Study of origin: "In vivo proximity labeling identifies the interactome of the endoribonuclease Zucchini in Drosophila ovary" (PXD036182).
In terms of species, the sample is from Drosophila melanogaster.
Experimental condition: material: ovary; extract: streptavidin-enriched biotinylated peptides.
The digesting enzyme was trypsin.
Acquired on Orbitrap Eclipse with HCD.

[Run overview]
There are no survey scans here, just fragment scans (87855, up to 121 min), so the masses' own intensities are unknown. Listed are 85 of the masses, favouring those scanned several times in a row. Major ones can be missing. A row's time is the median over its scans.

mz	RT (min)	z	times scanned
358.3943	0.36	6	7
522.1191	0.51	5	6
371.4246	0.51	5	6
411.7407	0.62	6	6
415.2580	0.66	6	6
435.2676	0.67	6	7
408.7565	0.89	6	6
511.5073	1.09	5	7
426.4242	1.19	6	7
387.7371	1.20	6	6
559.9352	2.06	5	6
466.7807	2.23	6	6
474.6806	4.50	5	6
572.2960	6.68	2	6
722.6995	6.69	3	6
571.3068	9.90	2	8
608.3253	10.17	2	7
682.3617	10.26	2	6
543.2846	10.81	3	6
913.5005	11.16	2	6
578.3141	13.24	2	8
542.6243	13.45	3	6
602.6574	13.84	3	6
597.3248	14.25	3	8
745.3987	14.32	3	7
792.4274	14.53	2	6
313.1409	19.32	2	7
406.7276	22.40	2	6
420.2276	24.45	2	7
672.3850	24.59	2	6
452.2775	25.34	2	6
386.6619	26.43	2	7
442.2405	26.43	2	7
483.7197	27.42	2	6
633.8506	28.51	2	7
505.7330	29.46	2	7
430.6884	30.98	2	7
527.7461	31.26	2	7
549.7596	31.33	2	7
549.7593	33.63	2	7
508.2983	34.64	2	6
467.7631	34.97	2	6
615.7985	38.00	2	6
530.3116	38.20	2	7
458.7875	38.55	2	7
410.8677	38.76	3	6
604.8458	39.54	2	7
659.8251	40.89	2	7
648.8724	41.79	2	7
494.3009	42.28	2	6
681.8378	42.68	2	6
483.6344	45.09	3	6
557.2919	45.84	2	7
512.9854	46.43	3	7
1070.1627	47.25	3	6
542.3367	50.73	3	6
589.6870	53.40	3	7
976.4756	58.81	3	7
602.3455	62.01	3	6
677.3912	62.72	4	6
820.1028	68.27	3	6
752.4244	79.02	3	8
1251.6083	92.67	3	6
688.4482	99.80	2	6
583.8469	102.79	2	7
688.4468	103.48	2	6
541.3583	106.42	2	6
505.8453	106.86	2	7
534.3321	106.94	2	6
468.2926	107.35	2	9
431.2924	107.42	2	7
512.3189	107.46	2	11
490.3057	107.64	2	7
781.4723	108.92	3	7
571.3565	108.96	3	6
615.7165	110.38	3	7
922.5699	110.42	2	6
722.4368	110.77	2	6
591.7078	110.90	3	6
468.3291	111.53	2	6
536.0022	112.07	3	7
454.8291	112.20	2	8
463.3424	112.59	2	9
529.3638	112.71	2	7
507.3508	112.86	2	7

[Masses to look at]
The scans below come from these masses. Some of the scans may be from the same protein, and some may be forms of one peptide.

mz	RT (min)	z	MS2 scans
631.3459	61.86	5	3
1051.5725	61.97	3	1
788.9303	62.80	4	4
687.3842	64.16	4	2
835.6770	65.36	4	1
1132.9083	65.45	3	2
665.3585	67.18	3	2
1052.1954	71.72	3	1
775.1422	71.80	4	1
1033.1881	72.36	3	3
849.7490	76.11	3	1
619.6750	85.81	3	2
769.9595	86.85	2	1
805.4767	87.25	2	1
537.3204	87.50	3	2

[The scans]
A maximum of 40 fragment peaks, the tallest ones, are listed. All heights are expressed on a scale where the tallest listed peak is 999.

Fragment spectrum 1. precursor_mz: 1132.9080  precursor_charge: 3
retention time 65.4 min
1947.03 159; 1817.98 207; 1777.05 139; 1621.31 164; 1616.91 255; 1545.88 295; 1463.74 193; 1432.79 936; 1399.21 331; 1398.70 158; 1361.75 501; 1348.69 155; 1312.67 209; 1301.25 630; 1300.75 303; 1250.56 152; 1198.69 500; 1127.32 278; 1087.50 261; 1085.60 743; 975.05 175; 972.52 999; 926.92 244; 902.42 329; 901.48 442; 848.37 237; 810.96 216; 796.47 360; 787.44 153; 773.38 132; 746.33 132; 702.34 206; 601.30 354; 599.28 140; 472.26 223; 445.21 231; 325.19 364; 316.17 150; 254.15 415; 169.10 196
Interpreted peaks:
972.52,y(9)
1432.79,y(13)
1085.60,y(10)
1361.75,y(12)
1198.69,y(11)
901.48,y(8)
254.15,b(2)
325.19,b(3)
601.30,b(5)
1399.21,y(26)(2+) iso1
902.42,b(8)
1545.88,y(14)
1087.50,b(10)
1616.91,y(15)
445.21,PAFE internal
472.26,b(4)
1312.67,y(24)(2+)
1817.98,y(17)
702.34,b(6)
169.10,PA internal
1947.03,y(18)
1398.70,y(26)(2+)
787.44,y(7)
1250.56,b(11)
316.17,PAF internal
773.38,b(7)
Top candidate: [+57.0215]-VPAFETAEGQYLSESNAIAYLLANEQLRGGK
Conf.: 75%
Other possibilities: anything else (prob. 25%)
Source protein: Elongation factor 1-gamma (eEF1gamma, Q9NJH0), if the peptide is right

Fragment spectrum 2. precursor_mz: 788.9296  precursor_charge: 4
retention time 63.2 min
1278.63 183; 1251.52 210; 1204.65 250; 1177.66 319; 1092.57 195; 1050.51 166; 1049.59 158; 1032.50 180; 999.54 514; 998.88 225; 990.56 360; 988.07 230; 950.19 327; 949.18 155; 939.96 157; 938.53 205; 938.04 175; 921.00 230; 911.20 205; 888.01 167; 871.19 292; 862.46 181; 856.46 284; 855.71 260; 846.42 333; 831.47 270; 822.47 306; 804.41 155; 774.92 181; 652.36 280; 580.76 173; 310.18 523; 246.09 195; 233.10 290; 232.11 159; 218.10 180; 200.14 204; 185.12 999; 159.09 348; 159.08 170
Interpreted peaks:
310.18,y(2)
159.09,Imm-W
846.42,b(8)
1177.66,y(10)
822.47,y(7)
652.36,y(5)
998.88,y(25)(3+)
1278.63,b(11)
1032.50,b(9)
938.04,y(16)(2+)
159.08,b(2)
1049.59,y(9)
Top candidate: SAFGNVNRWFVTILNQKQVQAVVKDYK
Conf.: 90%
Source protein: Elongation factor 1-gamma (eEF1gamma, Q9NJH0)

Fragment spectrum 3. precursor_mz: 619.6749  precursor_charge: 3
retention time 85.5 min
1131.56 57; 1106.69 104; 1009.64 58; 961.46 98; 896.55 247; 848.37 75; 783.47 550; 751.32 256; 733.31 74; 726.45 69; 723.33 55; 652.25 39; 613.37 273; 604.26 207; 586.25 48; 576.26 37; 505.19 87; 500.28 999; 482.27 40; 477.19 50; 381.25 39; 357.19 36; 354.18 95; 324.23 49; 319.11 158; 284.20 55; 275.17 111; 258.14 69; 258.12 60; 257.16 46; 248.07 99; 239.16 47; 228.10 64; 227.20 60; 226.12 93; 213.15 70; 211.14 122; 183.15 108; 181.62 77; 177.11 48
Interpreted peaks:
500.28,y(4)
783.47,y(7)
613.37,y(5)
751.32,b(6)
896.55,y(8)
604.26,b(5)
319.11,b(3)
211.14,PL internal
275.17,y(2)
183.15,PL-CO internal
1106.69,y(10)
248.07,b(2)
961.46,b(8)
354.18,PQQ internal
226.12,PQ internal
505.19,b(4)
848.37,b(7)
733.31,b(6)-H2O
258.14,y(2)-NH3
726.45,y(6)
258.12,AW internal
1009.64,y(9)
1131.56,b(10)
723.33,a(6)
284.20,LLG internal
477.19,a(4)
324.23,PLL internal
586.25,b(5)-H2O
257.16,y(2)-H2O
482.27,y(4)-H2O
381.25,PLLG internal
576.26,a(5)
357.19,AWV internal
Top candidate: SC[+57.0215]AWVFPLLGILPQQK
Conf.: 99%
Source protein: Elongation factor 1-gamma (eEF1gamma, Q9NJH0)

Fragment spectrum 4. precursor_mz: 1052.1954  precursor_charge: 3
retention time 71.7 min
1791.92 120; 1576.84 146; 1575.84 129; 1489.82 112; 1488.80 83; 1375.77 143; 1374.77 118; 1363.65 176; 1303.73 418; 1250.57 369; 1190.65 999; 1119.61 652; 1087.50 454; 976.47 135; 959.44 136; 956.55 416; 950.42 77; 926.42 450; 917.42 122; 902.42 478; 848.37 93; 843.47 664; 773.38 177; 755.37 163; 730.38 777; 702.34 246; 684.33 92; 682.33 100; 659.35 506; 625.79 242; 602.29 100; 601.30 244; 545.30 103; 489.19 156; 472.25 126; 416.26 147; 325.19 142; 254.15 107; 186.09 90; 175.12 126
Interpreted peaks:
1190.65,y(10)
730.38,y(6)
843.47,y(7)
1119.61,y(9)
659.35,y(5)
902.42,b(8)
1087.50,b(10)
1303.73,y(11)
956.55,y(8)
1250.57,b(11)
702.34,b(6)
601.30,b(5)
773.38,b(7)
1363.65,b(12)
755.37,b(7)-H2O
416.26,y(3)
1576.84,y(14) iso1
1375.77,y(12) iso1
325.19,b(3)
959.44,b(9)
1575.84,y(14)
472.25,b(4)
175.12,y(1)
1791.92,y(16)
1374.77,y(12)
1489.82,y(13) iso1
254.15,b(2)
545.30,y(4)
684.33,b(6)-H2O
186.09,GQ internal
1488.80,y(13)
Top candidate: [+57.0215]-VPAFETAEGQYLSESNAIAYLLANEQLR
Conf.: 70%
Other possibilities: anything else (prob. 30%)
Source protein: Elongation factor 1-gamma (eEF1gamma, Q9NJH0), if the peptide is right

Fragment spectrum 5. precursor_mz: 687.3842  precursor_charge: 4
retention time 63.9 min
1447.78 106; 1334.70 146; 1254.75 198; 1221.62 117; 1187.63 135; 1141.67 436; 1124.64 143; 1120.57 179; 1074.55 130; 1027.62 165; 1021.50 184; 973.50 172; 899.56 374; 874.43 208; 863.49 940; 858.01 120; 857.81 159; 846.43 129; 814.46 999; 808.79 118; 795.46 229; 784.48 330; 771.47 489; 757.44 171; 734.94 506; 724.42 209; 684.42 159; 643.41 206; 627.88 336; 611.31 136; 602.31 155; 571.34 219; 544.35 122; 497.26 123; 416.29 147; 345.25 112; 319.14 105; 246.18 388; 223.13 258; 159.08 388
Compared with scan 2, the neutral mass is about 406.18 Da lighter. The peaks in common include scan 2's b(2) and b(8). Moved by the same mass, divided by the ion's charge: scan 2's y(5) to 246.18 (y(2) here), y(7) to 416.29 (y(4) here), y(9) to 643.41 (y(6) here), y(10) to 771.47 (y(7) here), y(16)(2+) to 734.94 (y(13)(2+) here).
Interpreted peaks:
814.46,y(21)(3+)
863.49,y(22)(3+)
734.94,y(13)(2+)
771.47,y(7)
1141.67,y(10)
159.08,b(2)
246.18,y(2)
899.56,y(8)
627.88,y(11)(2+)
784.48,y(14)(2+)
795.46,y(20)(3+)
571.34,y(10)(2+)
724.42,y(18)(3+)
643.41,y(6)
1254.75,y(11)
757.44,y(19)(3+)
1027.62,y(9)
684.42,y(12)(2+)
416.29,y(4)
1124.64,y(10)-NH3
846.43,b(8)
544.35,y(5)
858.01,y(15)(2+)
345.25,y(3)
319.14,FGN internal
Top candidate: SAFGNVNRWFVTILNQKQVQAVVK
Conf.: 99%
Source protein: Elongation factor 1-gamma (eEF1gamma, Q9NJH0)

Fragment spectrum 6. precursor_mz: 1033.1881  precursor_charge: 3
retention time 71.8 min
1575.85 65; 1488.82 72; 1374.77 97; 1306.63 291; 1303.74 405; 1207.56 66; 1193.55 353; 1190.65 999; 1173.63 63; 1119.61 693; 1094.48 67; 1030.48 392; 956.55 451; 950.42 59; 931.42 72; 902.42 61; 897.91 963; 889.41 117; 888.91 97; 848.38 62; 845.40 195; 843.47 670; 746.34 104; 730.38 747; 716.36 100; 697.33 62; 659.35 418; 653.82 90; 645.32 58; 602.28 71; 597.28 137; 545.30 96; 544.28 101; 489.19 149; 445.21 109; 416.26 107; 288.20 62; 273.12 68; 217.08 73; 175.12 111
Interpreted peaks:
1190.65,y(10)
730.38,y(6)
1119.61,y(9)
843.47,y(7)
956.55,y(8)
659.35,y(5)
1303.74,y(11)
1030.48,b(10)
1193.55,b(11)
1306.63,b(12)
845.40,b(8)
175.12,y(1)
445.21,PAFE internal
416.26,y(3)
544.28,b(5)
716.36,b(7)
1374.77,y(12)
545.30,y(4)
217.08,SE internal
1488.82,y(13)
273.12,SNA internal
1575.85,y(14)
1173.63,y(10)-NH3
288.20,y(2)
902.42,b(9)
645.32,b(6)
Top candidate: VPAFETAEGQYLSESNAIAYLLANEQLR
Conf.: 98%
Source protein: Elongation factor 1-gamma (eEF1gamma, Q9NJH0)

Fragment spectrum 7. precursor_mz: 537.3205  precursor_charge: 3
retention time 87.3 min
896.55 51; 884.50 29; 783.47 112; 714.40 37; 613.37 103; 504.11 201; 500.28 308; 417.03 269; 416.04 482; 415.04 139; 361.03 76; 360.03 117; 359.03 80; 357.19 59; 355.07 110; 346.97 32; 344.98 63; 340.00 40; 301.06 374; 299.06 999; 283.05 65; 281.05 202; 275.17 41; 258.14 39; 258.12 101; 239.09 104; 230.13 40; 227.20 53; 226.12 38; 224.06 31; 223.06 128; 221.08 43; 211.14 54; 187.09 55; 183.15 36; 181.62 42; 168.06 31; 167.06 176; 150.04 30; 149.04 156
Relative to scan 3, this peptide measures about 247.06 Da lighter. The peaks in common include scan 3's y(2), y(4), y(5), y(7) and y(8). Shifted by that mass: that scan's b(4) to 258.12 (b(2) here), b(5) to 357.19 (b(3) here), b(8) to 714.40 (b(6) here), b(10) to 884.50 (b(8) here).
Interpreted peaks:
500.28,y(4)
783.47,y(7)
613.37,y(5)
258.12,b(2)
357.19,b(3)
896.55,y(8)
275.17,y(2)
230.13,a(2)
258.14,y(2)-NH3
714.40,b(6)
884.50,b(8)
Top candidate: AWVFPLLGILPQQK
Conf.: 99%
Source protein: Elongation factor 1-gamma (eEF1gamma, Q9NJH0)

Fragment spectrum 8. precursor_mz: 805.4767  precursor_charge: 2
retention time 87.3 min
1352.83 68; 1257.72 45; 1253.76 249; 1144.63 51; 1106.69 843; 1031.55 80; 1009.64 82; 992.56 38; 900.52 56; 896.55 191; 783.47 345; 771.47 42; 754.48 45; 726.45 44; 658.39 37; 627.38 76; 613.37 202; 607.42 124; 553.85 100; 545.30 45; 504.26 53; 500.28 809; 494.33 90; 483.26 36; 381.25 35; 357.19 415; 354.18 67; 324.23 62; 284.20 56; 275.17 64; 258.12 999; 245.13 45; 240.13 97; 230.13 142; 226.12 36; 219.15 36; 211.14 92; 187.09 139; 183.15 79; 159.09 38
The same neutral mass as scan 7, at another charge and at about the same time. Shared peaks include scan 7's b(2), b(3), y(2), y(4), y(5), y(7) and y(8).
Interpreted peaks:
258.12,b(2)
1106.69,y(10)
500.28,y(4)
357.19,b(3)
783.47,y(7)
1253.76,y(11)
613.37,y(5)
896.55,y(8)
230.13,a(2)
607.42,PLLGIL internal
553.85,y(10)(2+)
211.14,PL internal
494.33,PLLGI internal
1009.64,y(9)
183.15,PL-CO internal
627.38,y(11)(2+)
1352.83,y(12)
354.18,PQQ internal
275.17,y(2)
324.23,PLL internal
284.20,LLG internal
504.26,b(4)
245.13,FP internal
726.45,y(6)
159.09,Imm-W
483.26,y(4)-NH3
226.12,PQ internal
381.25,PLLG internal
Top candidate: AWVFPLLGILPQQK
Conf.: 99%
Source protein: Elongation factor 1-gamma (eEF1gamma, Q9NJH0)

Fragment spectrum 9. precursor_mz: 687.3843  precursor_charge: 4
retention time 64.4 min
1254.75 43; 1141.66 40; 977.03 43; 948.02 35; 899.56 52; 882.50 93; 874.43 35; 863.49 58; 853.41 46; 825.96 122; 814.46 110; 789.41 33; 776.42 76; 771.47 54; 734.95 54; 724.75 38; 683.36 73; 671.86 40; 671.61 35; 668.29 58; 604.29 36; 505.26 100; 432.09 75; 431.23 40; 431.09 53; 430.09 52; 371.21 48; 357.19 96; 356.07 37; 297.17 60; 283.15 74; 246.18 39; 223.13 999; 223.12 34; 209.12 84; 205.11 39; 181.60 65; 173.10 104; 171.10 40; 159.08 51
Same precursor as scan 5. Shared peaks include scan 5's y(2), y(7), y(8), y(10), y(11), y(13)(2+), y(21)(3+) and y(22)(3+).
Interpreted peaks:
814.46,y(21)(3+)
863.49,y(22)(3+)
771.47,y(7)
734.95,y(13)(2+)
899.56,y(8)
159.08,b(2)
1254.75,y(11)
1141.66,y(10)
246.18,y(2)
Top candidate: SAFGNVNRWFVTILNQKQVQAVVK
Conf.: 90%
Source protein: Elongation factor 1-gamma (eEF1gamma, Q9NJH0)

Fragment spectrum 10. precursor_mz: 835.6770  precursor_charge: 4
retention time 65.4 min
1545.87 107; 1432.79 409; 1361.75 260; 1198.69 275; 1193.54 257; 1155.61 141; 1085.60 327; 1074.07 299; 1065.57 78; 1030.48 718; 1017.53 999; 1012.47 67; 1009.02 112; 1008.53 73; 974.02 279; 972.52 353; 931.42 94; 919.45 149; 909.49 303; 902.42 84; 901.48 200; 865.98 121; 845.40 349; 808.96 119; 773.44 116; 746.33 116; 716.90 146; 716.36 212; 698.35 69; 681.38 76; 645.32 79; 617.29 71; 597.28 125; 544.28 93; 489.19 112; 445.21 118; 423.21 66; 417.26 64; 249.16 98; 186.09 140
Compared with scan 6, the neutral mass is about 242.14 Da heavier. The peaks in common include scan 6's b(5), b(6), b(7), b(8), b(9), b(10) and b(11). Shifted by that mass: scan 6's y(1) to 417.26 (y(4) here), y(5) to 901.48 (y(8) here), y(6) to 972.52 (y(9) here), y(7) to 1085.60 (y(10) here), y(8) to 1198.69 (y(11) here).
Interpreted peaks:
1017.53,y(19)(2+)
1030.48,b(10)
1432.79,y(13)
972.52,y(9)
845.40,b(8)
1085.60,y(10)
909.49,y(17)(2+)
1074.07,y(20)(2+)
974.02,y(18)(2+)
1198.69,y(11)
1361.75,y(12)
1193.54,b(11)
716.36,b(7)
901.48,y(8)
716.90,y(13)(2+)
1155.61,y(21)(2+)
186.09,GQ internal
865.98,y(16)(2+)
808.96,y(15)(2+)
445.21,PAFE internal
773.44,y(14)(2+)
1009.02,y(19)-NH3(2+)
1545.87,y(14)
544.28,b(5)
902.42,b(9)
645.32,b(6)
1065.57,y(20)-NH3(2+)
681.38,y(12)(2+)
1008.53,y(19)-H2O(2+)
617.29,PAFETA internal
698.35,b(7)-H2O
1012.47,b(10)-H2O
417.26,y(4)
Top candidate: VPAFETAEGQYLSESNAIAYLLANEQLRGGK
Conf.: 80%
Other possibilities: PVAFETAEGQYLSESNAIAYLLANEQLRGGK (prob. 20%)
Source protein: Elongation factor 1-gamma (eEF1gamma, Q9NJH0), if the peptide is right

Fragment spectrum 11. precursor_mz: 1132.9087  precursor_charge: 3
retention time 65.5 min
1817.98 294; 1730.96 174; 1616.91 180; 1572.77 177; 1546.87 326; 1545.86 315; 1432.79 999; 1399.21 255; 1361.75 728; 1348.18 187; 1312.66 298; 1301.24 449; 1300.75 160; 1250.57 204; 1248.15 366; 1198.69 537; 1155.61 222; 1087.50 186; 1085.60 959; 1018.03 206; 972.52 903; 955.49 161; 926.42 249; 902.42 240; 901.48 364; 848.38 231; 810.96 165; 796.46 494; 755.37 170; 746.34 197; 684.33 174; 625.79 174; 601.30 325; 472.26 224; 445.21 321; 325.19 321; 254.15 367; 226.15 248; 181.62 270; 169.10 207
Interpreted peaks:
1432.79,y(13)
1085.60,y(10)
972.52,y(9)
1361.75,y(12)
1198.69,y(11)
254.15,b(2)
1248.15,y(23)(2+)
901.48,y(8)
1546.87,y(14) iso1
601.30,b(5)
445.21,PAFE internal
325.19,b(3)
1545.86,y(14)
1312.66,y(24)(2+)
1817.98,y(17)
226.15,a(2)
902.42,b(8)
472.26,b(4)
1155.61,y(21)(2+)
169.10,PA internal
1250.57,b(11)
1348.18,y(25)(2+)
1087.50,b(10)
1616.91,y(15)
1730.96,y(16)
684.33,b(6)-H2O
755.37,b(7)-H2O
955.49,y(9)-NH3
Top candidate: [+57.0215]-VPAFETAEGQYLSESNAIAYLLANEQLRGGK
Conf.: 70%
Other possibilities: anything else (prob. 30%)
Source protein: Elongation factor 1-gamma (eEF1gamma, Q9NJH0), if the peptide is right

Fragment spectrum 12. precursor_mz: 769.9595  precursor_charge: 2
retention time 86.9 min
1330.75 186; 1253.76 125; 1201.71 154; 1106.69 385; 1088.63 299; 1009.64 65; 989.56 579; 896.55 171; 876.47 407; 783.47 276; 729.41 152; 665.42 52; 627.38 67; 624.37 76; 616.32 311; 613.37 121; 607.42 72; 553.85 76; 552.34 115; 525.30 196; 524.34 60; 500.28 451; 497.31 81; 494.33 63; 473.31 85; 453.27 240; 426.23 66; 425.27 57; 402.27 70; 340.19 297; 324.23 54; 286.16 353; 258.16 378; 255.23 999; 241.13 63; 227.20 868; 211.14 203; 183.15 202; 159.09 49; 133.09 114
Compared with scan 8, the neutral mass is about 71.03 Da lighter. Shared peaks include scan 8's y(5), y(7), y(8), y(9), y(10), y(10)(2+), y(11) and y(11)(2+). Moved by the same mass: scan 8's b(3) to 286.16 (b(2) here).
Interpreted peaks:
500.28,y(4)
1106.69,y(10)
258.16,a(2)
286.16,b(2)
783.47,y(7)
896.55,y(8)
1253.76,y(11)
613.37,y(5)
553.85,y(10)(2+)
607.42,PLLGIL internal
627.38,y(11)(2+)
1009.64,y(9)
494.33,PLLGI internal
324.23,PLL internal
159.09,Imm-W
Top candidate: WVFPLLGILPQQK
Conf.: 99%
Source protein: Elongation factor 1-gamma (eEF1gamma, Q9NJH0)

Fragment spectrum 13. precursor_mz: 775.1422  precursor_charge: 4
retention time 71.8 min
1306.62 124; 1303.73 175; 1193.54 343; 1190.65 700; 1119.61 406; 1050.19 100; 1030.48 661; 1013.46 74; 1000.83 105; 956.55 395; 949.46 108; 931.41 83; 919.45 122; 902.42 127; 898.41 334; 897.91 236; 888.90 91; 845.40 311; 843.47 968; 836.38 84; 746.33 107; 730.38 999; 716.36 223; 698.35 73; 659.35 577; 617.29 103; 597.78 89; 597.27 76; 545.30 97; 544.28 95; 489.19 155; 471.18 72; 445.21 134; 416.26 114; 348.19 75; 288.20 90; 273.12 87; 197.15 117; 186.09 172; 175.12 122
The same neutral mass as scan 6, in a different charge state and at about the same time. The peaks in common include that scan's y(4), y(5), y(6), y(7), y(8), y(9), y(10) and y(11).
Interpreted peaks:
730.38,y(6)
843.47,y(7)
1190.65,y(10)
1030.48,b(10)
659.35,y(5)
1119.61,y(9)
956.55,y(8)
1193.54,b(11)
845.40,b(8)
716.36,b(7)
1303.73,y(11)
186.09,GQ internal
445.21,PAFE internal
902.42,b(9)
1306.62,b(12)
175.12,y(1)
416.26,y(3)
617.29,PAFETA internal
545.30,y(4)
544.28,b(5)
288.20,y(2)
273.12,SNA internal
348.19,IAY internal
1013.46,b(10)-NH3
698.35,b(7)-H2O
Top candidate: VPAFETAEGQYLSESNAIAYLLANEQLR
Conf.: 98%
Source protein: Elongation factor 1-gamma (eEF1gamma, Q9NJH0)

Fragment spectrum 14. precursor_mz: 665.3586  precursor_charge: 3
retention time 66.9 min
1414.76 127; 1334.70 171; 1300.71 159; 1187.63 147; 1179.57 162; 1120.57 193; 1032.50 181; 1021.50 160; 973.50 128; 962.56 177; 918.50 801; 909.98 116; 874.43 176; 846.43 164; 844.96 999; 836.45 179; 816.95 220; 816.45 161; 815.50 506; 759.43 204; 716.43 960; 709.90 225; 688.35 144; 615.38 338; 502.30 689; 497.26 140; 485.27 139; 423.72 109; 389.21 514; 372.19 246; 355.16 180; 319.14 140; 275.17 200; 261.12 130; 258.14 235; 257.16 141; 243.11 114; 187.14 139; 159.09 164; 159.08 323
Against scan 5, this peptide measures about 752.45 Da lighter. Recurring here: that scan's b(2) and b(8). Shifted by that mass: that scan's y(9) to 275.17 (y(2) here), y(10) to 389.21 (y(3) here), y(11) to 502.30 (y(4) here).
Interpreted peaks:
844.96,y(14)(2+)
716.43,y(6)
918.50,y(15)(2+)
502.30,y(4)
389.21,y(3)
815.50,y(7)
615.38,y(5)
159.08,b(2)
372.19,y(3)-NH3
258.14,y(2)-NH3
709.90,y(11)(2+)
816.95,y(13)(2+) iso1
759.43,y(12)(2+)
275.17,y(2)
1032.50,b(9)
836.45,y(14)-NH3(2+)
962.56,y(8)
846.43,b(8)
159.09,Imm-W
1179.57,b(10)
816.45,y(13)(2+)
257.16,y(2)-H2O
319.14,FGN internal
485.27,y(4)-NH3
909.98,y(15)-NH3(2+)
243.11,NQ internal
Top candidate: SAFGNVNRWFVTILNQK
Conf.: 99%
Source protein: Elongation factor 1-gamma (eEF1gamma, Q9NJH0)

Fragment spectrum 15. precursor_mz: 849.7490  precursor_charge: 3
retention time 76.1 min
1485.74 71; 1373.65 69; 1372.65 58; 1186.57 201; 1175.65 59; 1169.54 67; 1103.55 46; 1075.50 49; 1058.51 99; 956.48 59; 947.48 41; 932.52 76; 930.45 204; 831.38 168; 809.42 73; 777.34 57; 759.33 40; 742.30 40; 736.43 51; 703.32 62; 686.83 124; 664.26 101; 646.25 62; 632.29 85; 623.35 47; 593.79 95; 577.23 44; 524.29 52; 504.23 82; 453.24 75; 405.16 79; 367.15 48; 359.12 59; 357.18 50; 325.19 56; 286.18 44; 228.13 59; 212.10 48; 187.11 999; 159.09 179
Interpreted peaks:
187.11,y(2)
930.45,b(8)
1186.57,b(10)
159.09,Imm-W
831.38,b(7)
1058.51,b(9)
632.29,b(5)
504.23,b(4)
405.16,b(3)
1485.74,b(12)
1373.65,b(11) iso1
1169.54,b(10)-NH3
703.32,b(6)
228.13,VQ internal
359.12,DNE internal
1372.65,b(11)
357.18,NEI internal
286.18,y(3)
Top candidate: C[+57.0215]PFVQAQVQQWISFADNEIVPA
Conf.: 99%
Source protein: Elongation factor 1-gamma (eEF1gamma, Q9NJH0)

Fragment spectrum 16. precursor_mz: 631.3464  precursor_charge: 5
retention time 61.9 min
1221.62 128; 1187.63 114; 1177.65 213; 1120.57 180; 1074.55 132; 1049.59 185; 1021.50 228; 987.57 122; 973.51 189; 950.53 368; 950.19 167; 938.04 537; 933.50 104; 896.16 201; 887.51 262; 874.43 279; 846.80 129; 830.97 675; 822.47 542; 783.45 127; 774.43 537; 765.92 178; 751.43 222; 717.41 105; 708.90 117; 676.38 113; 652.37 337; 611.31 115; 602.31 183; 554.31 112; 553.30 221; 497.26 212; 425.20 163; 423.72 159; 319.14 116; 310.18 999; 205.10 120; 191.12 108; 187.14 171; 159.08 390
The same neutral mass as scan 2, in a different charge state. Shared peaks include scan 2's b(2), y(2), y(5), y(7), y(9), y(10) and y(16)(2+).
Interpreted peaks:
310.18,y(2)
830.97,y(14)(2+)
822.47,y(7)
938.04,y(16)(2+)
774.43,y(13)(2+)
159.08,b(2)
950.53,y(8)
652.37,y(5)
887.51,y(15)(2+)
751.43,y(6)
553.30,y(4)
1177.65,y(10)
1049.59,y(9)
765.92,y(13)-NH3(2+)
425.20,y(3)
987.57,y(17)(2+)
205.10,FG internal
708.90,y(12)-NH3(2+)
319.14,FGN internal
554.31,y(14)(3+)
717.41,y(12)(2+)
933.50,y(8)-NH3
Top candidate: SAFGNVNRWFVTILNQKQVQAVVKDYK
Conf.: 99%
Source protein: Elongation factor 1-gamma (eEF1gamma, Q9NJH0)

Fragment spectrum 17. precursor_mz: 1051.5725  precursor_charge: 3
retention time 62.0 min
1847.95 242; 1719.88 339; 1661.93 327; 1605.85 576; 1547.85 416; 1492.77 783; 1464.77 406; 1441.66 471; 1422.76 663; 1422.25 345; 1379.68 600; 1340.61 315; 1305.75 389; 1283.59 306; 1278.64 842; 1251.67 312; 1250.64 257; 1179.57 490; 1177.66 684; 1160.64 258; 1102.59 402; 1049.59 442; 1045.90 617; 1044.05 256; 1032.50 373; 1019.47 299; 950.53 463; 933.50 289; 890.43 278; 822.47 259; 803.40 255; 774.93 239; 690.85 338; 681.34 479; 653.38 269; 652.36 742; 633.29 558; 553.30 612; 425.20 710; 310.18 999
The same neutral mass as scan 16, at another charge and at about the same time. Shared peaks include that scan's y(2), y(3), y(4), y(5), y(7), y(8), y(9) and y(10).
Interpreted peaks:
310.18,y(2)
1278.64,b(11)
1492.77,b(13)
652.36,y(5)
425.20,y(3)
1177.66,y(10)
1422.76,b(25)(2+) iso1
1045.90,parent-NH3(3+)
553.30,y(4)
1379.68,b(12)
1605.85,b(14)
1179.57,b(10)
681.34,b(12)-H2O(2+)
950.53,y(8)
1049.59,y(9)
1547.85,y(13)
1464.77,a(13)
1305.75,y(11)
1032.50,b(9)
1422.25,b(25)(2+)
1719.88,b(15)
933.50,y(8)-NH3
653.38,y(11)(2+)
822.47,y(7)
1250.64,a(11)
1044.05,b(18)-NH3(2+)
1847.95,b(16)
Top candidate: SAFGNVNRWFVTILNQKQVQAVVKDYK
Conf.: 99%
Source protein: Elongation factor 1-gamma (eEF1gamma, Q9NJH0)

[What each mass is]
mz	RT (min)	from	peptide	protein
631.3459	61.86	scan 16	SAFGNVNRWFVTILNQKQVQAVVKDYK	eEF1gamma
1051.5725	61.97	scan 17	SAFGNVNRWFVTILNQKQVQAVVKDYK	eEF1gamma
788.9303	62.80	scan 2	SAFGNVNRWFVTILNQKQVQAVVKDYK	eEF1gamma
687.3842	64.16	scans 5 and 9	SAFGNVNRWFVTILNQKQVQAVVK	eEF1gamma
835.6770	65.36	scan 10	VPAFETAEGQYLSESNAIAYLLANEQLRGGK (uncertain)	eEF1gamma, if the peptide is right
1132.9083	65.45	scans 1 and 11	[+57.0215]-VPAFETAEGQYLSESNAIAYLLANEQLRGGK (uncertain)	eEF1gamma, if the peptide is right
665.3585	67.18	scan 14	SAFGNVNRWFVTILNQK	eEF1gamma
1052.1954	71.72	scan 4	[+57.0215]-VPAFETAEGQYLSESNAIAYLLANEQLR (uncertain)	eEF1gamma, if the peptide is right
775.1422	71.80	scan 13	VPAFETAEGQYLSESNAIAYLLANEQLR	eEF1gamma
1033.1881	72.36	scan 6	VPAFETAEGQYLSESNAIAYLLANEQLR	eEF1gamma
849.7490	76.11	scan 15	C[+57.0215]PFVQAQVQQWISFADNEIVPA	eEF1gamma
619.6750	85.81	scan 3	SC[+57.0215]AWVFPLLGILPQQK	eEF1gamma
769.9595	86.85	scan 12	WVFPLLGILPQQK	eEF1gamma
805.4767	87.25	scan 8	AWVFPLLGILPQQK	eEF1gamma
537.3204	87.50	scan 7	AWVFPLLGILPQQK	eEF1gamma

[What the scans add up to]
- Scans 2, 3, 5, 6, 7, 8, 9, 12, 13, 14, 15, 16 and 17: 8 peptides of Elongation factor 1-gamma (eEF1gamma, Q9NJH0). These scans cover residues 55-82, 86-123 and 178-204 of its 431 residues. Scans 1, 4, 10 and 11 may belong here too.